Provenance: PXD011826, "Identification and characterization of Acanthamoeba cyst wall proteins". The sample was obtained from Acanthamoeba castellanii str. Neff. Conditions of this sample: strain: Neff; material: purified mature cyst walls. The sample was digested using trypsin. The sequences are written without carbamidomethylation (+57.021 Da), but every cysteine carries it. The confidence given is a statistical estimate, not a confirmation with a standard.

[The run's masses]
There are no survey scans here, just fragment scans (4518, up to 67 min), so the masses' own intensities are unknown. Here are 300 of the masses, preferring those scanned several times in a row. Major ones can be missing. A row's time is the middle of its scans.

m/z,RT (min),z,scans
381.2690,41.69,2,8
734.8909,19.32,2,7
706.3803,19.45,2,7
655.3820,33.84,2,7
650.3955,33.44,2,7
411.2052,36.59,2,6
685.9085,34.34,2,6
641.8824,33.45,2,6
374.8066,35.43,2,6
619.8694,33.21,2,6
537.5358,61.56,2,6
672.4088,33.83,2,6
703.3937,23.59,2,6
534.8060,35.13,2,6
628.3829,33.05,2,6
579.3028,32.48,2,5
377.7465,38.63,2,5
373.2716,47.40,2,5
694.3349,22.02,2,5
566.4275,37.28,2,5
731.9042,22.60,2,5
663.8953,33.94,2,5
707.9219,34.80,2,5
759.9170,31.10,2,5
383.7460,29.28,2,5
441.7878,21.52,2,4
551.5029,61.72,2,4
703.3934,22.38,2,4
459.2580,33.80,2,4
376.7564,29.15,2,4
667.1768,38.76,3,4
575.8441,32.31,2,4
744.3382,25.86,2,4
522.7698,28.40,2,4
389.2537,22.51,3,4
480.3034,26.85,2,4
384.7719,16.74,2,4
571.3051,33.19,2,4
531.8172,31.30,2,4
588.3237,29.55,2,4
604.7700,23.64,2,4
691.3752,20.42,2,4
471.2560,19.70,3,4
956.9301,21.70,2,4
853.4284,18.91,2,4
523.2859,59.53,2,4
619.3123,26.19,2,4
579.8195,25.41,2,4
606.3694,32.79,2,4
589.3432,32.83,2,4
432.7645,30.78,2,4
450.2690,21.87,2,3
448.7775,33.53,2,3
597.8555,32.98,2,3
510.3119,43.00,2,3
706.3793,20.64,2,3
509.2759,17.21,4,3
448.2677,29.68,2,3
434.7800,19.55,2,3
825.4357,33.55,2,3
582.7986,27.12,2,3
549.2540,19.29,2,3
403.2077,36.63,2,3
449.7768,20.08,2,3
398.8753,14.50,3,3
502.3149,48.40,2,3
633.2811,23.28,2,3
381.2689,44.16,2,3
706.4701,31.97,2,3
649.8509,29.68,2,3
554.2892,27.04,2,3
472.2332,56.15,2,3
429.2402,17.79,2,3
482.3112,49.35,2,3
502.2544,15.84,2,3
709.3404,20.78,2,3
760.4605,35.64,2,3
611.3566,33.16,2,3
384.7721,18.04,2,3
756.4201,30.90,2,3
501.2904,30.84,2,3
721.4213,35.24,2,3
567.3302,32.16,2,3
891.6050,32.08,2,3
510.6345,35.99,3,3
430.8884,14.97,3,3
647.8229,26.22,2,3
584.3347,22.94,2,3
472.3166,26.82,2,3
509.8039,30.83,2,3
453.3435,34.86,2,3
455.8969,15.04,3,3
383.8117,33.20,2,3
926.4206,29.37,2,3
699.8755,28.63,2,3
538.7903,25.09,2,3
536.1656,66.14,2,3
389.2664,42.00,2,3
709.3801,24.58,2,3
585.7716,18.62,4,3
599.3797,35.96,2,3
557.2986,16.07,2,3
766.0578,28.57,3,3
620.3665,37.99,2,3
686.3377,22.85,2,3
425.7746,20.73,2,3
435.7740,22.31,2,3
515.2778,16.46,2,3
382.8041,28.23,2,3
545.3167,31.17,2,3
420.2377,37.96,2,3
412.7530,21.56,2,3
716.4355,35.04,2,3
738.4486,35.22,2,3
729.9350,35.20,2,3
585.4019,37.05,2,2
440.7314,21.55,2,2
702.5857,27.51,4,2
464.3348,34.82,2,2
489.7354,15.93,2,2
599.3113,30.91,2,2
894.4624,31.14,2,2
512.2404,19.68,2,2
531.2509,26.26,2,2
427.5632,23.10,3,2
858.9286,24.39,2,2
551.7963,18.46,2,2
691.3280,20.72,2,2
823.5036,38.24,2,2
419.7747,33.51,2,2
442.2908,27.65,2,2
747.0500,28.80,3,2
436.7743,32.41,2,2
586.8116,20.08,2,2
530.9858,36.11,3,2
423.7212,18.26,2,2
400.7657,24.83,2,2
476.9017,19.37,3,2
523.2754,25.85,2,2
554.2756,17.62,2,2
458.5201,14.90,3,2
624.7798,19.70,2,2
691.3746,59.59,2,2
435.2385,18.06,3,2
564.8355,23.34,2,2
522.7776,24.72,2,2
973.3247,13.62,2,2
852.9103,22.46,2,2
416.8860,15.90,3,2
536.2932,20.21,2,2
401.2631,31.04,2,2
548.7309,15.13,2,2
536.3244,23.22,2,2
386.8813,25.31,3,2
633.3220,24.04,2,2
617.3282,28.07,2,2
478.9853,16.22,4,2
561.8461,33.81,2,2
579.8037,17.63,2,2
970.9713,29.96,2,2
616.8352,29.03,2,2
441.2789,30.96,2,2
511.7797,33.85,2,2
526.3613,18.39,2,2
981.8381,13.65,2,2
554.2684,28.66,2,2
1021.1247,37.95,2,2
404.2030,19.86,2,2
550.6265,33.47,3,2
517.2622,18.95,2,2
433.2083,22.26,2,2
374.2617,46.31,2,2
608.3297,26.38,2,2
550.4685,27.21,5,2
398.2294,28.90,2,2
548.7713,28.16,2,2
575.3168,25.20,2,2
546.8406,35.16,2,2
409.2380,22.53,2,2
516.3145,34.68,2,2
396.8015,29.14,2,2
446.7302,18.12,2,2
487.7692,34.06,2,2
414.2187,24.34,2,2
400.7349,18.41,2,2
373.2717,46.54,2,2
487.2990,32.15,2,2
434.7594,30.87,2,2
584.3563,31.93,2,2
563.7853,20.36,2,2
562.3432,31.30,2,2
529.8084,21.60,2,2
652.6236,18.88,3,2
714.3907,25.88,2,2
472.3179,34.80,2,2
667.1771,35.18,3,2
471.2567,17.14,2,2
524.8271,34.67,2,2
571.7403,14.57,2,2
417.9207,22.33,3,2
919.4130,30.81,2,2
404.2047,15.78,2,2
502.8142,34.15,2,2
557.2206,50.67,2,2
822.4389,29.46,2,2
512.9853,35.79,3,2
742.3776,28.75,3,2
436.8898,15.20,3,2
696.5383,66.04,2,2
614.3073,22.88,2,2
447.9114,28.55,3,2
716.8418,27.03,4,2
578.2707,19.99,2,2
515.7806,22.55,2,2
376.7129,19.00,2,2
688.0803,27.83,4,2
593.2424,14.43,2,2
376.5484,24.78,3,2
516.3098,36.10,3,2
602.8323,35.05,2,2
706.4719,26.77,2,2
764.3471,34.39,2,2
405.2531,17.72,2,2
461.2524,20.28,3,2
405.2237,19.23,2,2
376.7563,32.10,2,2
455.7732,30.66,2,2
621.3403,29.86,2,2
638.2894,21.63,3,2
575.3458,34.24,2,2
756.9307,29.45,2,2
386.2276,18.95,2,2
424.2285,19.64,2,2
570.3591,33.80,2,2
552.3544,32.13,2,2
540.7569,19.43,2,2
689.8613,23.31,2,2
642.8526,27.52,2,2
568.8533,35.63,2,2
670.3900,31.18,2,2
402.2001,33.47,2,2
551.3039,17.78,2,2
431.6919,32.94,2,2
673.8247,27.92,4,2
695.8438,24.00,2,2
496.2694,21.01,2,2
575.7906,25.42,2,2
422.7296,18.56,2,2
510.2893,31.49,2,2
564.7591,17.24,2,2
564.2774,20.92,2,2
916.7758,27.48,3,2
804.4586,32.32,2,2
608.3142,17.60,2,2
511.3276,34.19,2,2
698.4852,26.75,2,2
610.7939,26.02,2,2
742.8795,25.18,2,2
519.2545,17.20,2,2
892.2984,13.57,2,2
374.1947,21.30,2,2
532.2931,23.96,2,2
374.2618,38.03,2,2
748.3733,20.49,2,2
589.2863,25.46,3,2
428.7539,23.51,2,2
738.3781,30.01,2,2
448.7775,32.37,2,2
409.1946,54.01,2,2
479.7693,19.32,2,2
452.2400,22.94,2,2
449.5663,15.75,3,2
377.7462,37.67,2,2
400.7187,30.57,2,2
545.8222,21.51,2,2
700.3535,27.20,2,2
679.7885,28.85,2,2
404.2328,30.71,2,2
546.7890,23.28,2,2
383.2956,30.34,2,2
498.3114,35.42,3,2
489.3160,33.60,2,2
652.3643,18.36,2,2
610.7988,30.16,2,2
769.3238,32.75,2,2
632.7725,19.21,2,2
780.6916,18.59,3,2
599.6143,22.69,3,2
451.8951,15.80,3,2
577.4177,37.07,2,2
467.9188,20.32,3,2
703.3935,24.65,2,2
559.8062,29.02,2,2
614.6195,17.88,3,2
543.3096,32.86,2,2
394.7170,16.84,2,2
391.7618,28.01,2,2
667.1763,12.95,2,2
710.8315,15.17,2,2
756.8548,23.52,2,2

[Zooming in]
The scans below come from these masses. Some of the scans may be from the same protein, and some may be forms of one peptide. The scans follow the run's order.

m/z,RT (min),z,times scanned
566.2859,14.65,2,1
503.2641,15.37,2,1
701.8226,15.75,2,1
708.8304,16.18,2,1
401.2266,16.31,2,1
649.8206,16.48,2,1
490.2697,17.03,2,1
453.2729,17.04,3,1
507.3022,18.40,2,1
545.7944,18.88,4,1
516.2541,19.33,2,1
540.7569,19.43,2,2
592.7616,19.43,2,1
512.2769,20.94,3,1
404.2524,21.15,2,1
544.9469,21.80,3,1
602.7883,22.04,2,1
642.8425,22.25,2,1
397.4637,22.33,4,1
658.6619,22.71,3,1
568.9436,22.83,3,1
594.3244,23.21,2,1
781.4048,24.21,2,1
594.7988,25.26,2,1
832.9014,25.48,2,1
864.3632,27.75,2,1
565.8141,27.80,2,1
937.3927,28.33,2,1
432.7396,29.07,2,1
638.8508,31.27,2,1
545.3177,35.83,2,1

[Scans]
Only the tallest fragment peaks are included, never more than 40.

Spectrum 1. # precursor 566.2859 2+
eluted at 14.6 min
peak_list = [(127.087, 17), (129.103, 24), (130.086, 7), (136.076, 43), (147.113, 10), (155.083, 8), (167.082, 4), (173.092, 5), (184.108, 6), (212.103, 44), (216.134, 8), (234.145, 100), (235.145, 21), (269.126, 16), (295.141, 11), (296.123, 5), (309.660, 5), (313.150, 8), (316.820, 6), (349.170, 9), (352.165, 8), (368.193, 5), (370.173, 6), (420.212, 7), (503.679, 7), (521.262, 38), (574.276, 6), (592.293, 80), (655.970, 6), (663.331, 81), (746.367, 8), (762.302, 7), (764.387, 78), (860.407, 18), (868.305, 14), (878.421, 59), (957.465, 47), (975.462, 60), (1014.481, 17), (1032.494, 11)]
Top candidate: VGPNTAATADSK
Match probability: 0.99
Other contenders: none close
Protein: ATPase family associated with various cellular activities (AAA) domain containing protein (ACA1_140060, L8GGQ0)
Fragment ions: 127.09 -> internal GP-CO, 129.10 -> a2, 130.09 -> y1-NH3, 147.11 -> y1, 155.08 -> internal GP, 173.09 -> internal TA, 184.11 -> internal PN-CO, 212.10 -> internal PN, 216.13 -> y2-H2O, 234.15 -> y2, 269.13 -> internal GPN, 295.14 -> internal PNT-H2O, 313.15 -> internal PNT, 349.17 -> y3, 368.19 -> b4, 370.17 -> internal GPNT, 420.21 -> y4, 521.26 -> y5, 574.28 -> y6-H2O, 592.29 -> y6, 663.33 -> y7, 746.37 -> y8-H2O, 764.39 -> y8, 860.41 -> y9-H2O, 878.42 -> y9, 957.47 -> y10-H2O, 975.46 -> y10, 1014.48 -> y11-H2O, 1032.49 -> y11

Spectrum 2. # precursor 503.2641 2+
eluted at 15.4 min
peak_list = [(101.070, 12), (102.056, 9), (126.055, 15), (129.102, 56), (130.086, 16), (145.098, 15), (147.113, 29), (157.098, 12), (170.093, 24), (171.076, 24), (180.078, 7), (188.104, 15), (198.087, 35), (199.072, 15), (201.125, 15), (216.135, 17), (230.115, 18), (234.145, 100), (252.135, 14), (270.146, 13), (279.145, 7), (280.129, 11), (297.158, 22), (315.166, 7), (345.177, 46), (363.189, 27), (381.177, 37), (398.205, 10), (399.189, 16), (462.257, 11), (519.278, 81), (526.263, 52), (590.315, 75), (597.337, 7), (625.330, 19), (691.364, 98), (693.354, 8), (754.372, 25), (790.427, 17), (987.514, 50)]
Top candidate: QSVTAGVESK
Match probability: 0.99
Other contenders: none close
Protein: Eukaryotic porin protein (ACA1_105930, L8GMR7)
Fragment ions: 101.07 -> a1, 102.06 -> imm(E), 129.10 -> y1-H2O, 130.09 -> y1-NH3, 147.11 -> y1, 157.10 -> internal GV, 188.10 -> a2, 198.09 -> b2-H2O, 199.07 -> b2-NH3, 201.13 -> internal VT, 216.14 -> y2-H2O, 230.12 -> internal TAG, 234.15 -> y2, 297.16 -> b3-H2O, 315.17 -> b3, 345.18 -> y3-H2O, 363.19 -> y3, 398.21 -> b4-H2O, 399.19 -> b4-NH3, 462.26 -> y4, 519.28 -> y5, 526.26 -> b6-H2O, 590.32 -> y6, 625.33 -> b7-H2O, 691.36 -> y7, 754.37 -> b8-H2O, 790.43 -> y8

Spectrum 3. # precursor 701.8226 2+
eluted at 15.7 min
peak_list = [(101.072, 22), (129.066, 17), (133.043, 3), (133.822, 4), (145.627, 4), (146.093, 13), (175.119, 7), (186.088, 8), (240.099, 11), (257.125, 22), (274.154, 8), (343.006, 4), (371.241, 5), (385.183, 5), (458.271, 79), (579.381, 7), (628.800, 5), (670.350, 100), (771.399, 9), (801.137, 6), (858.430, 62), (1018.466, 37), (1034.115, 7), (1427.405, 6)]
Top candidate: AGQQCSTPDSPVR
Match probability: 0.99
Other contenders: none close
Protein: Eukaryotic initiation factor, putative (ACA1_163130, L8H146)
Fragment ions: 101.07 -> a2, 129.07 -> b2, 133.04 -> imm(C(cam)), 175.12 -> y1, 186.09 -> internal GQ, 240.10 -> b3-NH3, 257.13 -> b3, 371.24 -> y3, 385.18 -> b4, 458.27 -> y4, 670.35 -> y6, 771.40 -> y7, 858.43 -> y8, 1018.47 -> y9

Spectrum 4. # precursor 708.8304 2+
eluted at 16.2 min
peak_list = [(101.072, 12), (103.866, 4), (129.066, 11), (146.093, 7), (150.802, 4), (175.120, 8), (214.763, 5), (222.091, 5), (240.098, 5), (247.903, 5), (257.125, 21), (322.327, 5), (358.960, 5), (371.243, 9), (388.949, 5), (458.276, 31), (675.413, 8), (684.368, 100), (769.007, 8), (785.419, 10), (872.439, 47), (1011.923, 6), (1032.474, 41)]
Top candidate: no confident match

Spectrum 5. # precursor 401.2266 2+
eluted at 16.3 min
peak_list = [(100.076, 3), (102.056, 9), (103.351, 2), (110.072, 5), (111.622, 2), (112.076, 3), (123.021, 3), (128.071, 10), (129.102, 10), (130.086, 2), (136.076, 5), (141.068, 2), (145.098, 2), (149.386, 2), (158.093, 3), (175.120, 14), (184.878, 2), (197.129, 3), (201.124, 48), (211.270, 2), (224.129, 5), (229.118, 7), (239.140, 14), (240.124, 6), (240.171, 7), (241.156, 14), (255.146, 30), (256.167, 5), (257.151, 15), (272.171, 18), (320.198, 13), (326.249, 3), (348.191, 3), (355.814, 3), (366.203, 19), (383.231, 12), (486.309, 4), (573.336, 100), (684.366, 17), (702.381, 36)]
Top candidate: VESTIPR
Match probability: 0.85
Other contenders: none close
Protein: Protein pelota homolog (ACA1_095560, L8GL32)
Fragment ions: 102.06 -> imm(E), 158.09 -> y1-NH3, 175.12 -> y1, 201.12 -> a2, 229.12 -> b2, 255.15 -> y2-NH3, 272.17 -> y2, 486.31 -> y4, 573.34 -> y5, 684.37 -> y6-H2O, 702.38 -> y6

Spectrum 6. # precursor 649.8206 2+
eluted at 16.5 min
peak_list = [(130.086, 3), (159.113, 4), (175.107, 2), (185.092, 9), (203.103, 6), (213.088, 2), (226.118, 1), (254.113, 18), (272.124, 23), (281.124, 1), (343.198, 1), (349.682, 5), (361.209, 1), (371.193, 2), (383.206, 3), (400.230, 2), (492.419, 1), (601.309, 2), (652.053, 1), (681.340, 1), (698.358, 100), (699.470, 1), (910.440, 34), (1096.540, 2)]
Top candidate: TTSVPDPSNPQR
Match probability: 0.90
Other contenders: none close
Protein: Clathrin heavy chain (ACA1_261040, L8GHN7)
Fragment ions: 175.11 -> a2, 185.09 -> b2-H2O, 203.10 -> b2, 213.09 -> internal PD, 226.12 -> internal PQ, 272.12 -> b3-H2O, 349.68 -> y6^2+, 371.19 -> b4-H2O, 383.21 -> y3-NH3, 400.23 -> y3, 601.31 -> y5, 698.36 -> y6, 910.44 -> y8, 1096.54 -> y10

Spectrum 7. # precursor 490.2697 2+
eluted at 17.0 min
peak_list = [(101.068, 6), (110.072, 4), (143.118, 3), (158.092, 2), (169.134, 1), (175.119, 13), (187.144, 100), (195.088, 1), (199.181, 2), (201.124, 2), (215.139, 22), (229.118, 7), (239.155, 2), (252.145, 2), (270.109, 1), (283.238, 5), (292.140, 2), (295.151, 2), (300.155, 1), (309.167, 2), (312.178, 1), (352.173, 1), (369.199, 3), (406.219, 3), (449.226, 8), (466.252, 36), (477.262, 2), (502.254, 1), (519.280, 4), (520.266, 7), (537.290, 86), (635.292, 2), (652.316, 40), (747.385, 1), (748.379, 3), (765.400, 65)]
Top candidate: TIIDAPGHR
Match probability: 0.99
Other contenders: none close
Protein: Elongation factor 1-alpha, putative (ACA1_200430, L8H5K2)
Fragment ions: 110.07 -> imm(H), 158.09 -> y1-NH3, 175.12 -> y1, 187.14 -> a2, 195.09 -> internal GH, 201.12 -> internal ID-CO, 215.14 -> b2, 229.12 -> internal ID, 292.14 -> internal PGH, 295.15 -> y2-NH3, 300.16 -> internal IDA, 312.18 -> y2, 352.17 -> y3-NH3, 369.20 -> y3, 449.23 -> y4-NH3, 466.25 -> y4, 520.27 -> y5-NH3, 537.29 -> y5, 635.29 -> y6-NH3, 652.32 -> y6, 747.39 -> y7-H2O, 748.38 -> y7-NH3, 765.40 -> y7

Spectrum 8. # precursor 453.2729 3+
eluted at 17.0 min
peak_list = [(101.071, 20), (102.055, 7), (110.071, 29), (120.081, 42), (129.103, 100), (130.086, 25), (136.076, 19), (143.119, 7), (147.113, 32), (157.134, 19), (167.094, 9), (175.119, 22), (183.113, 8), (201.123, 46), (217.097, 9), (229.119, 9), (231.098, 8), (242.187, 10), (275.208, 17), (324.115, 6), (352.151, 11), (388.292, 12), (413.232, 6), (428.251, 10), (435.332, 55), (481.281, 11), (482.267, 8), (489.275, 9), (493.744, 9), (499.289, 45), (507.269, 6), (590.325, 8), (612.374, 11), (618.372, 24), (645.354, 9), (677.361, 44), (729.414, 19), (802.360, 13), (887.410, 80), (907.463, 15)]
Top candidate: KAVEAIQTEIKK
Match probability: 0.99
Other contenders: none close
Protein: Eukaryotic initiation factor, putative (ACA1_163130, L8H146)
Fragment ions: 101.07 -> imm(Q), 102.06 -> imm(E), 129.10 -> y1-H2O, 130.09 -> y1-NH3, 147.11 -> y1, 183.11 -> b2-NH3, 275.21 -> y2, 388.29 -> y3, 428.25 -> b4, 481.28 -> b5-H2O, 499.29 -> b5, 612.37 -> b6, 729.41 -> y6-NH3

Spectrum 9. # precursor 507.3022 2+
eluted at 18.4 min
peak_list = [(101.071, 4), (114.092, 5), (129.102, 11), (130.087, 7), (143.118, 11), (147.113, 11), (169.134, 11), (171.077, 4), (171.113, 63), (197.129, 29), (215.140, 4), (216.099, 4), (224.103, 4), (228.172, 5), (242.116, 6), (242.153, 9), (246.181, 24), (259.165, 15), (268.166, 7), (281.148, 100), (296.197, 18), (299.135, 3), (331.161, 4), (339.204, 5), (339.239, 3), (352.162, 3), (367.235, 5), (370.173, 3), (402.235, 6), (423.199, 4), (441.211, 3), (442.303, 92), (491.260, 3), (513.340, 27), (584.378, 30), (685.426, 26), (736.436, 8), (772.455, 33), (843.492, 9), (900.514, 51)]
Top candidate: IGASTAAPVVK
Match probability: 0.99
Other contenders: none close
Protein: Cellulose binding domain containing protein (ACA1_160160, L8HBQ6)
Fragment ions: 129.10 -> y1-H2O, 130.09 -> y1-NH3, 143.12 -> a2, 147.11 -> y1, 169.13 -> internal PV-CO, 171.11 -> b2, 197.13 -> internal PV, 216.10 -> internal GAS, 228.17 -> y2-H2O, 242.15 -> b3, 246.18 -> y2, 268.17 -> internal APV, 296.20 -> internal PVV, 331.16 -> internal ASTA, 339.20 -> internal AAPV, 367.24 -> internal APVV, 442.30 -> y4, 513.34 -> y5, 584.38 -> y6, 685.43 -> y7, 772.46 -> y8, 843.49 -> y9, 900.51 -> y10

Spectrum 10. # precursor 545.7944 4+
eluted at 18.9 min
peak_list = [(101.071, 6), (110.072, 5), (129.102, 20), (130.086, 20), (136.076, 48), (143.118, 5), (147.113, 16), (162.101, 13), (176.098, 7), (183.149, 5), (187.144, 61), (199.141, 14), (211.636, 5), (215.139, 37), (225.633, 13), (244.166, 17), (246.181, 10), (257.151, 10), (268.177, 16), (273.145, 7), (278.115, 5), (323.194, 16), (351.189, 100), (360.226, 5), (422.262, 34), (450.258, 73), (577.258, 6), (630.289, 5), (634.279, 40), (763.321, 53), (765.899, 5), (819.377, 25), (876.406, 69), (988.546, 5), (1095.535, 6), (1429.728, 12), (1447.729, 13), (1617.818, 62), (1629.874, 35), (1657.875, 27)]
Top candidate: RGHVISEEQRPGTPLYNVK
Match probability: 0.99
Other contenders: none close
Protein: Eukaryotic translation elongation factor 2, putative (ACA1_220140, L8GT20)
Fragment ions: 101.07 -> imm(Q), 110.07 -> imm(H), 129.10 -> y1-H2O, 130.09 -> y1-NH3, 136.08 -> imm(Y), 147.11 -> y1, 176.10 -> b3^2+, 225.63 -> b4^2+, 246.18 -> y2, 278.12 -> internal YN, 323.19 -> a3, 351.19 -> b3, 360.23 -> y3, 422.26 -> a4, 450.26 -> b4, 765.90 -> y13^2+, 988.55 -> y9, 1429.73 -> b13-H2O, 1447.73 -> b13, 1617.82 -> y14, 1629.87 -> a15, 1657.88 -> b15

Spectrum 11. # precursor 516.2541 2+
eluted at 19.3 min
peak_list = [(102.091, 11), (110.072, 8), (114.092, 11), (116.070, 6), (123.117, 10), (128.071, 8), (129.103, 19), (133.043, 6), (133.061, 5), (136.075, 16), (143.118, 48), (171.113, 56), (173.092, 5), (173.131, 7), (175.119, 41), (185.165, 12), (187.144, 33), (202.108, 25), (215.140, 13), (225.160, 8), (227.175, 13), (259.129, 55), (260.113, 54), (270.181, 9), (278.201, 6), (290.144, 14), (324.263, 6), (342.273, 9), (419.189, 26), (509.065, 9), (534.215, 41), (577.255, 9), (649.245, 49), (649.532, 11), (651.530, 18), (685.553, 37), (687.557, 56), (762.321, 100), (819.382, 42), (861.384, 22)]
Top candidate: VAVLDDEDR
Match probability: 0.99
Other contenders: none close
Protein: CBS domain containing protein (ACA1_076220, L8GLR1)
Fragment ions: 143.12 -> a2, 171.11 -> b2, 175.12 -> y1, 270.18 -> b3, 290.14 -> y2, 419.19 -> y3, 534.22 -> y4, 649.25 -> y5, 762.32 -> y6

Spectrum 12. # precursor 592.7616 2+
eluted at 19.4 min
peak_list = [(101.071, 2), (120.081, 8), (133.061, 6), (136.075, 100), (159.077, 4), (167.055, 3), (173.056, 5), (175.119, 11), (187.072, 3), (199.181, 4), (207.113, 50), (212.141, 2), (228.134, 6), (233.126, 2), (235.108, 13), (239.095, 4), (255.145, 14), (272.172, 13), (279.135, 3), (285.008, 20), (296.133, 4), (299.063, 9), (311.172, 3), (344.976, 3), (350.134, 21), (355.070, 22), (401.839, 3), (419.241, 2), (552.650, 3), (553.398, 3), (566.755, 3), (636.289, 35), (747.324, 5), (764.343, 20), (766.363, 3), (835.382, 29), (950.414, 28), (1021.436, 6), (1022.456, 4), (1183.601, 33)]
Top candidate: YADAQGCFPR
Match probability: 0.99
Other contenders: none close
Protein: Uncharacterized protein (ACA1_074730, L8HHH3)
Fragment ions: 101.07 -> imm(Q), 120.08 -> imm(F), 136.08 -> imm(Y), 159.08 -> internal AD-CO, 175.12 -> y1, 187.07 -> internal AD, 207.11 -> a2, 235.11 -> b2, 255.15 -> y2-NH3, 272.17 -> y2, 350.13 -> b3, 419.24 -> y3, 636.29 -> y5, 747.32 -> y6-NH3, 764.34 -> y6, 835.38 -> y7, 950.41 -> y8, 1021.44 -> y9

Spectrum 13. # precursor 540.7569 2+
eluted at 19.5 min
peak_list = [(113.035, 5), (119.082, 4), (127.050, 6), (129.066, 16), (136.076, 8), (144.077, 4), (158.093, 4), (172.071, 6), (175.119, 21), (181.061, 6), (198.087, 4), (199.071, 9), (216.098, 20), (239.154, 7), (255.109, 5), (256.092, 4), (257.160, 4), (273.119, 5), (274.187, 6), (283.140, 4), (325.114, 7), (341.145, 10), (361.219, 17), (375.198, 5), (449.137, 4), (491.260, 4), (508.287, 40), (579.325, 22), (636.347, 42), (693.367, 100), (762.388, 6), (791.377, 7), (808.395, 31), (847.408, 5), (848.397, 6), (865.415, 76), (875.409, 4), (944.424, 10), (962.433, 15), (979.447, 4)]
Top candidate: TDGNGGAFSVR
Match probability: 0.75
Other contenders: none close
Fragment ions: 129.07 -> internal GA, 144.08 -> internal GN-CO, 158.09 -> y1-NH3, 172.07 -> internal GN, 175.12 -> y1, 199.07 -> b2-H2O, 256.09 -> b3-H2O, 257.16 -> y2-NH3, 274.19 -> y2, 361.22 -> y3, 491.26 -> y4-NH3, 508.29 -> y4, 579.33 -> y5, 636.35 -> y6, 693.37 -> y7, 847.41 -> y9-NH3, 962.43 -> y10-NH3

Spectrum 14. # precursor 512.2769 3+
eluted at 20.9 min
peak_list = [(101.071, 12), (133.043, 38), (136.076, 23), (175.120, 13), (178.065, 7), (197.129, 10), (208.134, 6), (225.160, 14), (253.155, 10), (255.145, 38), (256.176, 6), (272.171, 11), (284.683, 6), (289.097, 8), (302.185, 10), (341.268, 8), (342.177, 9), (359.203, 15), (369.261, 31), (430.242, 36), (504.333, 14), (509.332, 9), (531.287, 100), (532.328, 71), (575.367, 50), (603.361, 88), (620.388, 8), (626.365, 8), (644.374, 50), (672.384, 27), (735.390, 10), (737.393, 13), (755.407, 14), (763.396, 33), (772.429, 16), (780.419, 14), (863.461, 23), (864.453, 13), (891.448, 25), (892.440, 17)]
Top candidate: RVIYACQLTASPR
Match probability: 0.99
Other contenders: none close
Protein: Eukaryotic translation elongation factor 2, putative (ACA1_220140, L8GT20)
Fragment ions: 101.07 -> imm(Q), 133.04 -> imm(C(cam)), 136.08 -> imm(Y), 175.12 -> y1, 255.15 -> y2-NH3, 256.18 -> b2, 272.17 -> y2, 289.10 -> internal CQ, 302.19 -> b5^2+, 341.27 -> a3, 342.18 -> y3-NH3, 359.20 -> y3, 369.26 -> b3, 430.24 -> y4, 504.33 -> a4, 531.29 -> y5, 532.33 -> b4, 575.37 -> a5, 603.36 -> b5, 626.37 -> y6-H2O, 644.37 -> y6, 755.41 -> y7-NH3, 763.40 -> b6, 772.43 -> y7, 863.46 -> a7, 891.45 -> b7

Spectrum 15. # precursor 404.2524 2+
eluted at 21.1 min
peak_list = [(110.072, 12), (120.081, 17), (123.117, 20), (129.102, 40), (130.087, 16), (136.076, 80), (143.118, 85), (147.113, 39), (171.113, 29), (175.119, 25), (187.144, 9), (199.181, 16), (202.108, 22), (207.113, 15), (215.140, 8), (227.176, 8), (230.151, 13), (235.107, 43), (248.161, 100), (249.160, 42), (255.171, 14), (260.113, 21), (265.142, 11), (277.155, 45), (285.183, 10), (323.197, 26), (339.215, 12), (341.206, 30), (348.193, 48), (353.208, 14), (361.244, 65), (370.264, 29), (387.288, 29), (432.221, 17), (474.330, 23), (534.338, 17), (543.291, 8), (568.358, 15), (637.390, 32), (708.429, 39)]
Top candidate: VAYIITK
Match probability: 0.95
Other contenders: none close
Protein: Clathrin heavy chain (ACA1_261040, L8GHN7)
Fragment ions: 129.10 -> y1-H2O, 130.09 -> y1-NH3, 136.08 -> imm(Y), 143.12 -> a2, 147.11 -> y1, 171.11 -> b2, 187.14 -> internal IT-CO, 199.18 -> internal II-CO, 207.11 -> internal AY-CO, 215.14 -> internal IT, 227.18 -> internal II, 230.15 -> y2-H2O, 235.11 -> internal AY, 248.16 -> y2, 249.16 -> internal YI-CO, 277.16 -> internal YI, 348.19 -> internal AYI, 361.24 -> y3, 474.33 -> y4, 637.39 -> y5, 708.43 -> y6

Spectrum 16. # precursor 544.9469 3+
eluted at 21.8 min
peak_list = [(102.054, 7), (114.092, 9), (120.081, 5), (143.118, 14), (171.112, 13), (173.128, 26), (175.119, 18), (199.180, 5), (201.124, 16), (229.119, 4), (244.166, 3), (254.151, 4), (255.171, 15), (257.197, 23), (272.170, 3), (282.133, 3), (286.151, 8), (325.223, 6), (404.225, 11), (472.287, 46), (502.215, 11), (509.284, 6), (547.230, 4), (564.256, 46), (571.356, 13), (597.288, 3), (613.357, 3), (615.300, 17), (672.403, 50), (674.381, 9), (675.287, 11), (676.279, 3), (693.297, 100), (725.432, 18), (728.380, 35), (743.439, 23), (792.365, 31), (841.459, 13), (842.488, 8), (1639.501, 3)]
Top candidate: LLKEEDIVECTQR
Match probability: 0.99
Other contenders: none close
Protein: Eukaryotic initiation factor, putative (ACA1_163130, L8H146)
Fragment ions: 102.05 -> imm(E), 175.12 -> y1, 199.18 -> a2, 201.12 -> internal DI-CO, 229.12 -> internal DI, 286.15 -> y2-NH3, 404.23 -> y3, 502.22 -> internal KEED, 547.23 -> y4-NH3, 564.26 -> y4, 613.36 -> b5, 615.30 -> b10^2+, 675.29 -> y5-H2O, 676.28 -> y5-NH3, 693.30 -> y5, 728.38 -> b6, 792.37 -> y6, 841.46 -> b7

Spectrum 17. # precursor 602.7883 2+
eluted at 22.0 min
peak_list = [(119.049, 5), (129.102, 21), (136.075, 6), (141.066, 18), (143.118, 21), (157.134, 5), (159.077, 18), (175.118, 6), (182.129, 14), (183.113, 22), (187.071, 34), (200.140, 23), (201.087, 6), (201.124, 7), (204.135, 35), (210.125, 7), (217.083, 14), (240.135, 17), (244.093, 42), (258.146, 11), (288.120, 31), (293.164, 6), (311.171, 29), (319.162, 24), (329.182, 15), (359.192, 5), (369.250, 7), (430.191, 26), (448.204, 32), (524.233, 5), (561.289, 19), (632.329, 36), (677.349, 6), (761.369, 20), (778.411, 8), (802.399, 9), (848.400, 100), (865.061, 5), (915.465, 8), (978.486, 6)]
Top candidate: ADGLSEAIEDGK
Match probability: 0.99
Other contenders: none close
Protein: Eukaryotic translation elongation factor 2, putative (ACA1_220140, L8GT20)
Fragment ions: 129.10 -> y1-H2O, 159.08 -> a2, 183.11 -> internal LS-H2O, 187.07 -> b2, 201.09 -> internal EA, 201.12 -> internal LS, 204.14 -> y2, 217.08 -> internal SE, 240.14 -> internal GLS-H2O, 244.09 -> b3, 258.15 -> internal GLS, 288.12 -> internal SEA, 319.16 -> y3, 430.19 -> y4-H2O, 448.20 -> y4, 561.29 -> y5, 632.33 -> y6, 761.37 -> y7, 848.40 -> y8

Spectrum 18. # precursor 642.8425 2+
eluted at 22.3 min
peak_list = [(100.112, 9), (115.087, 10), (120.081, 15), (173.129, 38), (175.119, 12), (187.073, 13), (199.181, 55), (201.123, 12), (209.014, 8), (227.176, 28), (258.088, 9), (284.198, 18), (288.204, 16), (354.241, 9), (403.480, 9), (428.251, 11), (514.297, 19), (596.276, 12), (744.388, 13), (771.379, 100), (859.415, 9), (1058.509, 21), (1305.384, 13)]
Top candidate: LLGAADSPDQGLK
Match probability: 0.90
Other contenders: none close
Protein: Selenocysteine-specific elongation factor (ACA1_226700, L8HA04)
Fragment ions: 199.18 -> a2, 227.18 -> b2, 284.20 -> b3, 428.25 -> y4-NH3, 744.39 -> y7, 859.42 -> y8, 1058.51 -> y11

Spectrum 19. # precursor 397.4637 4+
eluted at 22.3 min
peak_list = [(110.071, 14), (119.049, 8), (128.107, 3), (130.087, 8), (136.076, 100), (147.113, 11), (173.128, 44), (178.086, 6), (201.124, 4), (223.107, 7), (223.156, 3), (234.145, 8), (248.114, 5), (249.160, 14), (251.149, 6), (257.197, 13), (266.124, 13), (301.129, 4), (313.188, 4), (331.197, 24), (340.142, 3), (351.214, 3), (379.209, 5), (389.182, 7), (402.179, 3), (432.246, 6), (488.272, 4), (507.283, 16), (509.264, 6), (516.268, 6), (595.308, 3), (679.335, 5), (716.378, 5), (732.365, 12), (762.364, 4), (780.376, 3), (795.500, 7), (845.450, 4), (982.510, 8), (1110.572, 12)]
Top candidate: LYSLGAHLHYTPSK
Match probability: 0.99
Other contenders: none close
Protein: Eukaryotic porin protein (ACA1_105930, L8GMR7)
Fragment ions: 110.07 -> imm(H), 130.09 -> y1-NH3, 136.08 -> imm(Y), 147.11 -> y1, 173.13 -> internal SL-CO, 201.12 -> internal SL, 223.16 -> internal HL-CO, 234.15 -> y2, 249.16 -> a2, 251.15 -> internal HL, 266.12 -> internal GAH, 301.13 -> internal HY, 313.19 -> y3-H2O, 331.20 -> y3, 379.21 -> internal LGAH, 402.18 -> internal HYT, 432.25 -> y4, 595.31 -> y5, 732.37 -> y6, 845.45 -> y7, 982.51 -> y8, 1110.57 -> y10

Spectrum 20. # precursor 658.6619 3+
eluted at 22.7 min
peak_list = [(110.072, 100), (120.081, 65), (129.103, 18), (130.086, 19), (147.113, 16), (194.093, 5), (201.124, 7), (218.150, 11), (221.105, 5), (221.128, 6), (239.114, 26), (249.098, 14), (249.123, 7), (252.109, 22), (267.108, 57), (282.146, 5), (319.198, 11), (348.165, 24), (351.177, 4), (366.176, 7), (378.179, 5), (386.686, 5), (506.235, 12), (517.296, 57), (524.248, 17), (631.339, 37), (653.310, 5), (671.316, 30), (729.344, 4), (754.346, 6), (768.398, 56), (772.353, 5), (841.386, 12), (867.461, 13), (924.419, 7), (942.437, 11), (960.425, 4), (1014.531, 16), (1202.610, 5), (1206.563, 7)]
Top candidate: HEVGTFTSTFVHNPTTAK
Match probability: 0.99
Other contenders: none close
Protein: Eukaryotic porin protein (ACA1_105930, L8GMR7)
Fragment ions: 110.07 -> imm(H), 120.08 -> imm(F), 129.10 -> y1-H2O, 130.09 -> y1-NH3, 147.11 -> y1, 201.12 -> y2-NH3, 218.15 -> y2, 221.13 -> internal TF-CO, 239.11 -> a2, 249.10 -> b2-H2O, 249.12 -> internal TF, 252.11 -> internal HN, 267.11 -> b2, 319.20 -> y3, 348.17 -> b3-H2O, 351.18 -> internal VHN, 366.18 -> b3, 386.69 -> b7^2+, 506.24 -> b5-H2O, 517.30 -> y5, 524.25 -> b5, 631.34 -> y6, 653.31 -> b6-H2O, 671.32 -> b6, 729.34 -> b13^2+, 754.35 -> b7-H2O, 768.40 -> y7, 772.35 -> b7, 841.39 -> b8-H2O, 867.46 -> y8, 942.44 -> b9-H2O, 960.43 -> b9, 1014.53 -> y9, 1202.61 -> y11, 1206.56 -> b11

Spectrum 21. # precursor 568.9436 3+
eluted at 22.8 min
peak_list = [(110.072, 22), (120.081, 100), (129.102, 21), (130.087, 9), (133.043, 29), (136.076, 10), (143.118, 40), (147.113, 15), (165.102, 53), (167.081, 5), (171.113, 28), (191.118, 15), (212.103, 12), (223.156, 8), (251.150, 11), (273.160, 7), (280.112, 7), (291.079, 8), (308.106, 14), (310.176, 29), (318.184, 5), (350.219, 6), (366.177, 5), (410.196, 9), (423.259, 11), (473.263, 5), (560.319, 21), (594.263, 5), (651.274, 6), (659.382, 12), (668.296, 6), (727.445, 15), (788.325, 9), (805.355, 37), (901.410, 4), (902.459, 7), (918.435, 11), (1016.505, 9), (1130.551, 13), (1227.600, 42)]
Top candidate: unidentified

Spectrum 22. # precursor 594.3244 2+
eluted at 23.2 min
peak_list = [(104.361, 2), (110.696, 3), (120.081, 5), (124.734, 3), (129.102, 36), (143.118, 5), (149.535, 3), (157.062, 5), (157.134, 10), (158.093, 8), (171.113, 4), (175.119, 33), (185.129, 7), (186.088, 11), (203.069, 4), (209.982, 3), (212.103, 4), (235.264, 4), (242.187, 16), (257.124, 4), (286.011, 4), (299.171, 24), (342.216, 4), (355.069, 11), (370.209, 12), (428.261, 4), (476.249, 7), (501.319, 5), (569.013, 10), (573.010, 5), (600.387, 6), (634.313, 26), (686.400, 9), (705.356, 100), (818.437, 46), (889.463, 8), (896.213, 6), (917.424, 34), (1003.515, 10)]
Top candidate: LANAIASAVSDR
Match probability: 0.98
Other contenders: none close
Protein: Cellulase (Glycosyl hydrolase family 5) subfamily protein (ACA1_244360, L8GMH1)
Fragment ions: 143.12 -> internal AV-CO, 157.13 -> a2, 158.09 -> y1-NH3, 171.11 -> internal AV, 175.12 -> y1, 185.13 -> b2, 186.09 -> internal AN, 257.12 -> internal ANA, 299.17 -> b3, 342.22 -> a4, 370.21 -> b4, 476.25 -> y4, 634.31 -> y6, 705.36 -> y7, 818.44 -> y8, 889.46 -> y9, 1003.52 -> y10

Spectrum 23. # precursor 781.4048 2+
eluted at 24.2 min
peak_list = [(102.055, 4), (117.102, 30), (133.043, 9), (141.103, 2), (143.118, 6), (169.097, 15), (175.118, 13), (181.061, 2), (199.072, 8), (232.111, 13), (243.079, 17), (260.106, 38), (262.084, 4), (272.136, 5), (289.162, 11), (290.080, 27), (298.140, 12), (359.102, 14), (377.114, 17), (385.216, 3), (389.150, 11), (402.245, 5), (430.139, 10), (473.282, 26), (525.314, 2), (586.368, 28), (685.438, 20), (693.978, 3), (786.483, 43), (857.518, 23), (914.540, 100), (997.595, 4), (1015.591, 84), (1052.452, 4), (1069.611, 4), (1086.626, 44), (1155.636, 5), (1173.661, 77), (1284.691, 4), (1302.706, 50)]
Top candidate: VCESATGATVIALNR
Match probability: 0.99
Other contenders: none close
Protein: Uncharacterized protein (ACA1_062500, L8GX19)
Fragment ions: 102.06 -> imm(E), 133.04 -> imm(C(cam)), 175.12 -> y1, 232.11 -> a2, 260.11 -> b2, 262.08 -> internal CE-CO, 272.14 -> y2-NH3, 289.16 -> y2, 290.08 -> internal CE, 359.10 -> internal CES-H2O, 377.11 -> internal CES, 385.22 -> y3-NH3, 389.15 -> b3, 402.25 -> y3, 473.28 -> y4, 586.37 -> y5, 685.44 -> y6, 786.48 -> y7, 857.52 -> y8, 914.54 -> y9, 1015.59 -> y10, 1069.61 -> y11-NH3, 1086.63 -> y11, 1155.64 -> y12-H2O, 1173.66 -> y12, 1284.69 -> y13-H2O, 1302.71 -> y13

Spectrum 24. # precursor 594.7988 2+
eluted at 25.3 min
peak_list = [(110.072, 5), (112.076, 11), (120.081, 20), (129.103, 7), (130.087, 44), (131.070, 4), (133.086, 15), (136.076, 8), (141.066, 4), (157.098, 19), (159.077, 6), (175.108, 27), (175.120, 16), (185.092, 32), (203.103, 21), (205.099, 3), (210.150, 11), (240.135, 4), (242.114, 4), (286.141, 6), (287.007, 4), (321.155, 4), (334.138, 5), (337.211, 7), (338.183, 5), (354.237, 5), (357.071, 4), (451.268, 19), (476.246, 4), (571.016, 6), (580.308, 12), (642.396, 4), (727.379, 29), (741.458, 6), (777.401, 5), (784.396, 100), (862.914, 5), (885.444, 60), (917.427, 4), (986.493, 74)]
Top candidate: TTTTGFELYR
Match probability: 0.99
Other contenders: none close
Protein: Eukaryotic translation initiation factor 3 subunit B (ACA1_233090, L8H3E1)
Fragment ions: 120.08 -> imm(F), 136.08 -> imm(Y), 141.07 -> internal TG-H2O, 159.08 -> internal TG, 175.11 -> a2, 175.12 -> y1, 185.09 -> b2-H2O, 203.10 -> b2, 205.10 -> internal GF, 286.14 -> b3-H2O, 321.16 -> y2-NH3, 334.14 -> internal GFE, 338.18 -> y2, 451.27 -> y3, 580.31 -> y4, 727.38 -> y5, 784.40 -> y6, 885.44 -> y7, 986.49 -> y8

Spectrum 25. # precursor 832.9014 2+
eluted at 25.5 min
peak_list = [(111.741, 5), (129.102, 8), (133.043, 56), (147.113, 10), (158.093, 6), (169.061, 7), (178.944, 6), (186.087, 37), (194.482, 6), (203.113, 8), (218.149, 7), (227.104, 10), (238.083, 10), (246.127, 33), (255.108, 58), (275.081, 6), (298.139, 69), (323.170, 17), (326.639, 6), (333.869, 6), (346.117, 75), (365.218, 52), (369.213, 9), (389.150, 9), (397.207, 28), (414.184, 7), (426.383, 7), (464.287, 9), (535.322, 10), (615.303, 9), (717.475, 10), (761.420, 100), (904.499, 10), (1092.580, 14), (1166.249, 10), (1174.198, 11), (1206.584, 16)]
Top candidate: ANCIDSTAAPEAVFAK
Match probability: 0.99
Other contenders: none close
Protein: rRNA 2'-O-methyltransferase fibrillarin (ACA1_025690, L8GIQ2)
Fragment ions: 129.10 -> y1-H2O, 133.04 -> imm(C(cam)), 147.11 -> y1, 158.09 -> a2, 169.06 -> b2-NH3, 186.09 -> b2, 218.15 -> y2, 227.10 -> internal PE, 275.08 -> internal NC, 298.14 -> internal APE, 346.12 -> b3, 365.22 -> y3, 389.15 -> internal CID, 397.21 -> internal PEAV, 464.29 -> y4, 535.32 -> y5, 761.42 -> y7

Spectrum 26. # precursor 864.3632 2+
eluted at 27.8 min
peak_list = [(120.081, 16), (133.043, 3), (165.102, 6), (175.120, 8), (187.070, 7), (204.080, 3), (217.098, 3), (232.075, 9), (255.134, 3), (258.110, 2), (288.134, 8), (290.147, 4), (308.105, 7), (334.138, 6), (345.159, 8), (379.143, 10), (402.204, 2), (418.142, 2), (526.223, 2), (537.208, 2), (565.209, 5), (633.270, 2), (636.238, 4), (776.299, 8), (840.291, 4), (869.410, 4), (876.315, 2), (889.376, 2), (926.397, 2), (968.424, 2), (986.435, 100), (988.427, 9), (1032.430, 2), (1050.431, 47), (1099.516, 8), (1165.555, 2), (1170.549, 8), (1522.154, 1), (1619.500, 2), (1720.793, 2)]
Top candidate: GEFCALPLGM[+15.9949]CGEDR
Match probability: 0.99
Other contenders: none close
Protein: Kazaltype serine protease inhibitor domain containing protein (ACA1_291590, L8HLQ2)
Fragment ions: 120.08 -> imm(F), 133.04 -> imm(C(cam)), 175.12 -> y1, 187.07 -> b2, 290.15 -> y2, 334.14 -> b3, 345.16 -> internal CAL, 379.14 -> internal FCA, 537.21 -> a5, 565.21 -> b5, 636.24 -> y5, 776.30 -> y7-CH4SO, 840.29 -> y7, 889.38 -> y8-CH4SO, 986.44 -> y9-CH4SO, 1032.43 -> y9-H2O, 1050.43 -> y9, 1099.52 -> y10-CH4SO, 1170.55 -> y11-CH4SO

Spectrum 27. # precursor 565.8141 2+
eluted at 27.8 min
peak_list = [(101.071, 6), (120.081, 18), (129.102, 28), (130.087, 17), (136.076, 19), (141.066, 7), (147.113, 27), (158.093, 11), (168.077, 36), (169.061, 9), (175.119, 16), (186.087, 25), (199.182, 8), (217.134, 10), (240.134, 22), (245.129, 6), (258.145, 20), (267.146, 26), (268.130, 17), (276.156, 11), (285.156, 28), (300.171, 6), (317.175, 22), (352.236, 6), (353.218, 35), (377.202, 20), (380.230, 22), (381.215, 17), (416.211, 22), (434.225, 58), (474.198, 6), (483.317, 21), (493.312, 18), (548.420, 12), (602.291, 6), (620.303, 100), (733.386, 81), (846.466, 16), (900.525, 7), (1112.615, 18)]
Top candidate: QGVILWGTEK
Match probability: 0.99
Other contenders: none close
Protein: Eukaryotic translation initiation factor 3 subunit B (ACA1_233090, L8H3E1)
Fragment ions: 101.07 -> a1, 129.10 -> y1-H2O, 130.09 -> y1-NH3, 147.11 -> y1, 158.09 -> a2, 168.08 -> b2-H2O, 169.06 -> b2-NH3, 186.09 -> b2, 258.15 -> y2-H2O, 267.15 -> b3-H2O, 268.13 -> b3-NH3, 276.16 -> y2, 285.16 -> b3, 300.17 -> internal LW, 377.20 -> y3, 380.23 -> b4-H2O, 381.22 -> b4-NH3, 416.21 -> y4-H2O, 434.23 -> y4, 474.20 -> internal WGTE, 493.31 -> b5-H2O, 602.29 -> y5-H2O, 620.30 -> y5, 733.39 -> y6, 846.47 -> y7

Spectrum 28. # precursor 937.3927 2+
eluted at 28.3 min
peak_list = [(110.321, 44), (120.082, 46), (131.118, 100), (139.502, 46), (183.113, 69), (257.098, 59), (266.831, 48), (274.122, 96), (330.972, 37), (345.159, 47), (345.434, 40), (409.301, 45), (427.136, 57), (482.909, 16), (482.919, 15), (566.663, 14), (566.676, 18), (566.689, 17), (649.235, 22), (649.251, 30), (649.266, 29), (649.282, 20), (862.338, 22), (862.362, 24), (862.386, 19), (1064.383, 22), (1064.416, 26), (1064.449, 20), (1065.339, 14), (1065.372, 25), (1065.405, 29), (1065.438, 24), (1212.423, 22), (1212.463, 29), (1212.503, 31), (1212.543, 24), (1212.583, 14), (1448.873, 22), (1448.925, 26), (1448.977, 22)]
Top candidate: LCANGFFSDVNGCCPR
Match probability: 0.85
Other contenders: none close
Protein: Uncharacterized protein (ACA1_074730, L8HHH3)
Fragment ions: 120.08 -> imm(F), 274.12 -> b2, 345.16 -> b3, 649.25 -> y5, 862.36 -> y7, 1064.42 -> y9

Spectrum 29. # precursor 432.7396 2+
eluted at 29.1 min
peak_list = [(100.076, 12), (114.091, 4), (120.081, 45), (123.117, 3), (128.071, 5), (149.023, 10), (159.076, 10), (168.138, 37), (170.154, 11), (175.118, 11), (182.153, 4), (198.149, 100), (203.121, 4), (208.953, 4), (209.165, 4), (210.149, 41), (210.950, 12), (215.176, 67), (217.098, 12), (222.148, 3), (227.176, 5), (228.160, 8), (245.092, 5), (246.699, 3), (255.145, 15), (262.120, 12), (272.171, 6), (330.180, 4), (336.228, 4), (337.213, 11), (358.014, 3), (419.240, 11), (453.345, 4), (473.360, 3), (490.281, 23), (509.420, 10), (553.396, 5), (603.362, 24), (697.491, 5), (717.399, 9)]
Top candidate: FNIAFPR
Match probability: 0.99
Other contenders: none close
Protein: Chaperone protein DnaJ, putative (ACA1_070460, L8HFA5)
Fragment ions: 120.08 -> imm(F), 175.12 -> y1, 245.09 -> b2-NH3, 255.15 -> y2-NH3, 262.12 -> b2, 272.17 -> y2, 419.24 -> y3, 490.28 -> y4, 603.36 -> y5, 717.40 -> y6

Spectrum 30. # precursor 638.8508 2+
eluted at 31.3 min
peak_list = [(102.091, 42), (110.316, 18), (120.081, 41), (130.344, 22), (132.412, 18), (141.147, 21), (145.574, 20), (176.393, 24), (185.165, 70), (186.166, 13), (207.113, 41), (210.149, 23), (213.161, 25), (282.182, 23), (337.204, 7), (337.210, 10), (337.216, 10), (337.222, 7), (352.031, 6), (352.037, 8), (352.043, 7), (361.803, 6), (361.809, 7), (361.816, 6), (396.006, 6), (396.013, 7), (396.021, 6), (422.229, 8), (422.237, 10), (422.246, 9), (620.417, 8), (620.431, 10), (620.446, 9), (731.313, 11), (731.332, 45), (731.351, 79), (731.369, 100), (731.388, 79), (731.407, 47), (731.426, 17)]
Top candidate: VLSFVPPDGAFK
Match probability: 0.40
Other contenders: none close
Protein: AP3 complex subunit mu, putative (ACA1_325170, L8GPP2), if the peptide is right
Fragment ions: 120.08 -> imm(F), 185.17 -> a2, 186.17 -> a2 isotope, 213.16 -> b2, 282.18 -> b3-H2O, 422.24 -> y4, 731.37 -> y7

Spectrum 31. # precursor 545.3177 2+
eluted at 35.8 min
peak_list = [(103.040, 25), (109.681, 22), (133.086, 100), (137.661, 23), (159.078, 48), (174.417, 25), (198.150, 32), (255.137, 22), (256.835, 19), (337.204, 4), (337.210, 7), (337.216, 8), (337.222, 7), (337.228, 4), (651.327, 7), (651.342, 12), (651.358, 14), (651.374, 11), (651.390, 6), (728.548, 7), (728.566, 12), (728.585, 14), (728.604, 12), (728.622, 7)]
Top candidate: none found

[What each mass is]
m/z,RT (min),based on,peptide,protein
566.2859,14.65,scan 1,VGPNTAATADSK,ATPase family associated with various cellular activities (AAA) domain containing protein (L8GGQ0)
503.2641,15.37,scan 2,QSVTAGVESK,Eukaryotic porin protein (L8GMR7)
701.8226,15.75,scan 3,AGQQCSTPDSPVR,"Eukaryotic initiation factor, putative (L8H146)"
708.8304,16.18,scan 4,unassigned,-
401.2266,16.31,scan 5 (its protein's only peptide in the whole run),VESTIPR,Protein pelota homolog (L8GL32) (rests on one peptide)
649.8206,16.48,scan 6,TTSVPDPSNPQR,Clathrin heavy chain (L8GHN7)
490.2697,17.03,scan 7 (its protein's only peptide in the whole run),TIIDAPGHR,"Elongation factor 1-alpha, putative (L8H5K2) (rests on one peptide)"
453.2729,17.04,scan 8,KAVEAIQTEIKK,"Eukaryotic initiation factor, putative (L8H146)"
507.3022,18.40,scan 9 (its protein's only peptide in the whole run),IGASTAAPVVK,Cellulose binding domain containing protein (L8HBQ6) (rests on one peptide)
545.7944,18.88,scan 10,RGHVISEEQRPGTPLYNVK,"Eukaryotic translation elongation factor 2, putative (L8GT20)"
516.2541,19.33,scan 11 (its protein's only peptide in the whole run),VAVLDDEDR,CBS domain containing protein (L8GLR1) (rests on one peptide)
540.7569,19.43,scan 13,TDGNGGAFSVR (uncertain),-
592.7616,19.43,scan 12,YADAQGCFPR,Uncharacterized protein (L8HHH3)
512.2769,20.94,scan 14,RVIYACQLTASPR,"Eukaryotic translation elongation factor 2, putative (L8GT20)"
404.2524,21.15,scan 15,VAYIITK,Clathrin heavy chain (L8GHN7)
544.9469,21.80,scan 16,LLKEEDIVECTQR,"Eukaryotic initiation factor, putative (L8H146)"
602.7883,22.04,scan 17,ADGLSEAIEDGK,"Eukaryotic translation elongation factor 2, putative (L8GT20)"
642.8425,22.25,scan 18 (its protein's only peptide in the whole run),LLGAADSPDQGLK,Selenocysteine-specific elongation factor (L8HA04) (rests on one peptide)
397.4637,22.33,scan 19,LYSLGAHLHYTPSK,Eukaryotic porin protein (L8GMR7)
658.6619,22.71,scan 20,HEVGTFTSTFVHNPTTAK,Eukaryotic porin protein (L8GMR7)
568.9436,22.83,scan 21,unassigned,-
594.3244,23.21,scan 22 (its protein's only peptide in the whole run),LANAIASAVSDR,Cellulase (Glycosyl hydrolase family 5) subfamily protein (L8GMH1) (rests on one peptide)
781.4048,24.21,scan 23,VCESATGATVIALNR,Uncharacterized protein (L8GX19)
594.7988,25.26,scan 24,TTTTGFELYR,Eukaryotic translation initiation factor 3 subunit B (L8H3E1)
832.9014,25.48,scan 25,ANCIDSTAAPEAVFAK,rRNA 2'-O-methyltransferase fibrillarin (L8GIQ2)
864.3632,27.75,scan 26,GEFCALPLGM[+15.9949]CGEDR,Kazaltype serine protease inhibitor domain containing protein (L8HLQ2)
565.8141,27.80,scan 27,QGVILWGTEK,Eukaryotic translation initiation factor 3 subunit B (L8H3E1)
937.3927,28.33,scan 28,LCANGFFSDVNGCCPR,Uncharacterized protein (L8HHH3)
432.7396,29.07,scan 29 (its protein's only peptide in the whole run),FNIAFPR,"Chaperone protein DnaJ, putative (L8HFA5) (rests on one peptide)"
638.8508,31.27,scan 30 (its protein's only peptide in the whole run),VLSFVPPDGAFK (only a guess),"AP3 complex subunit mu, putative (L8GPP2), if the peptide is right (rests on one peptide)"
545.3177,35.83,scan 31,unassigned,-

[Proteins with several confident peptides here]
- Scans 2, 19 and 20: 3 peptides of Eukaryotic porin protein (ACA1_105930, L8GMR7). These scans cover residues 138-155, 167-176 and 223-236 of its 319 residues.
- Scans 3, 8 and 16: 3 peptides of Eukaryotic initiation factor, putative (ACA1_163130, L8H146). These scans cover residues 112-124, 233-245 and 272-283 of its 298 residues.
- Scans 6 and 15: 2 peptides of Clathrin heavy chain (ACA1_261040, L8GHN7). These scans cover residues 178-189 and 297-303 of its 662 residues.
- Scans 10, 14 and 17: 3 peptides of Eukaryotic translation elongation factor 2, putative (ACA1_220140, L8GT20). These scans cover residues 592-603, 709-721 and 749-767 of its 839 residues.
- Scans 12 and 28: 2 peptides of Uncharacterized protein (ACA1_074730, L8HHH3). These scans cover residues 46-55 and 110-125 of its 187 residues.
- Scans 24 and 27: 2 peptides of Eukaryotic translation initiation factor 3 subunit B (ACA1_233090, L8H3E1). These scans cover residues 216-225 and 397-406 of its 687 residues.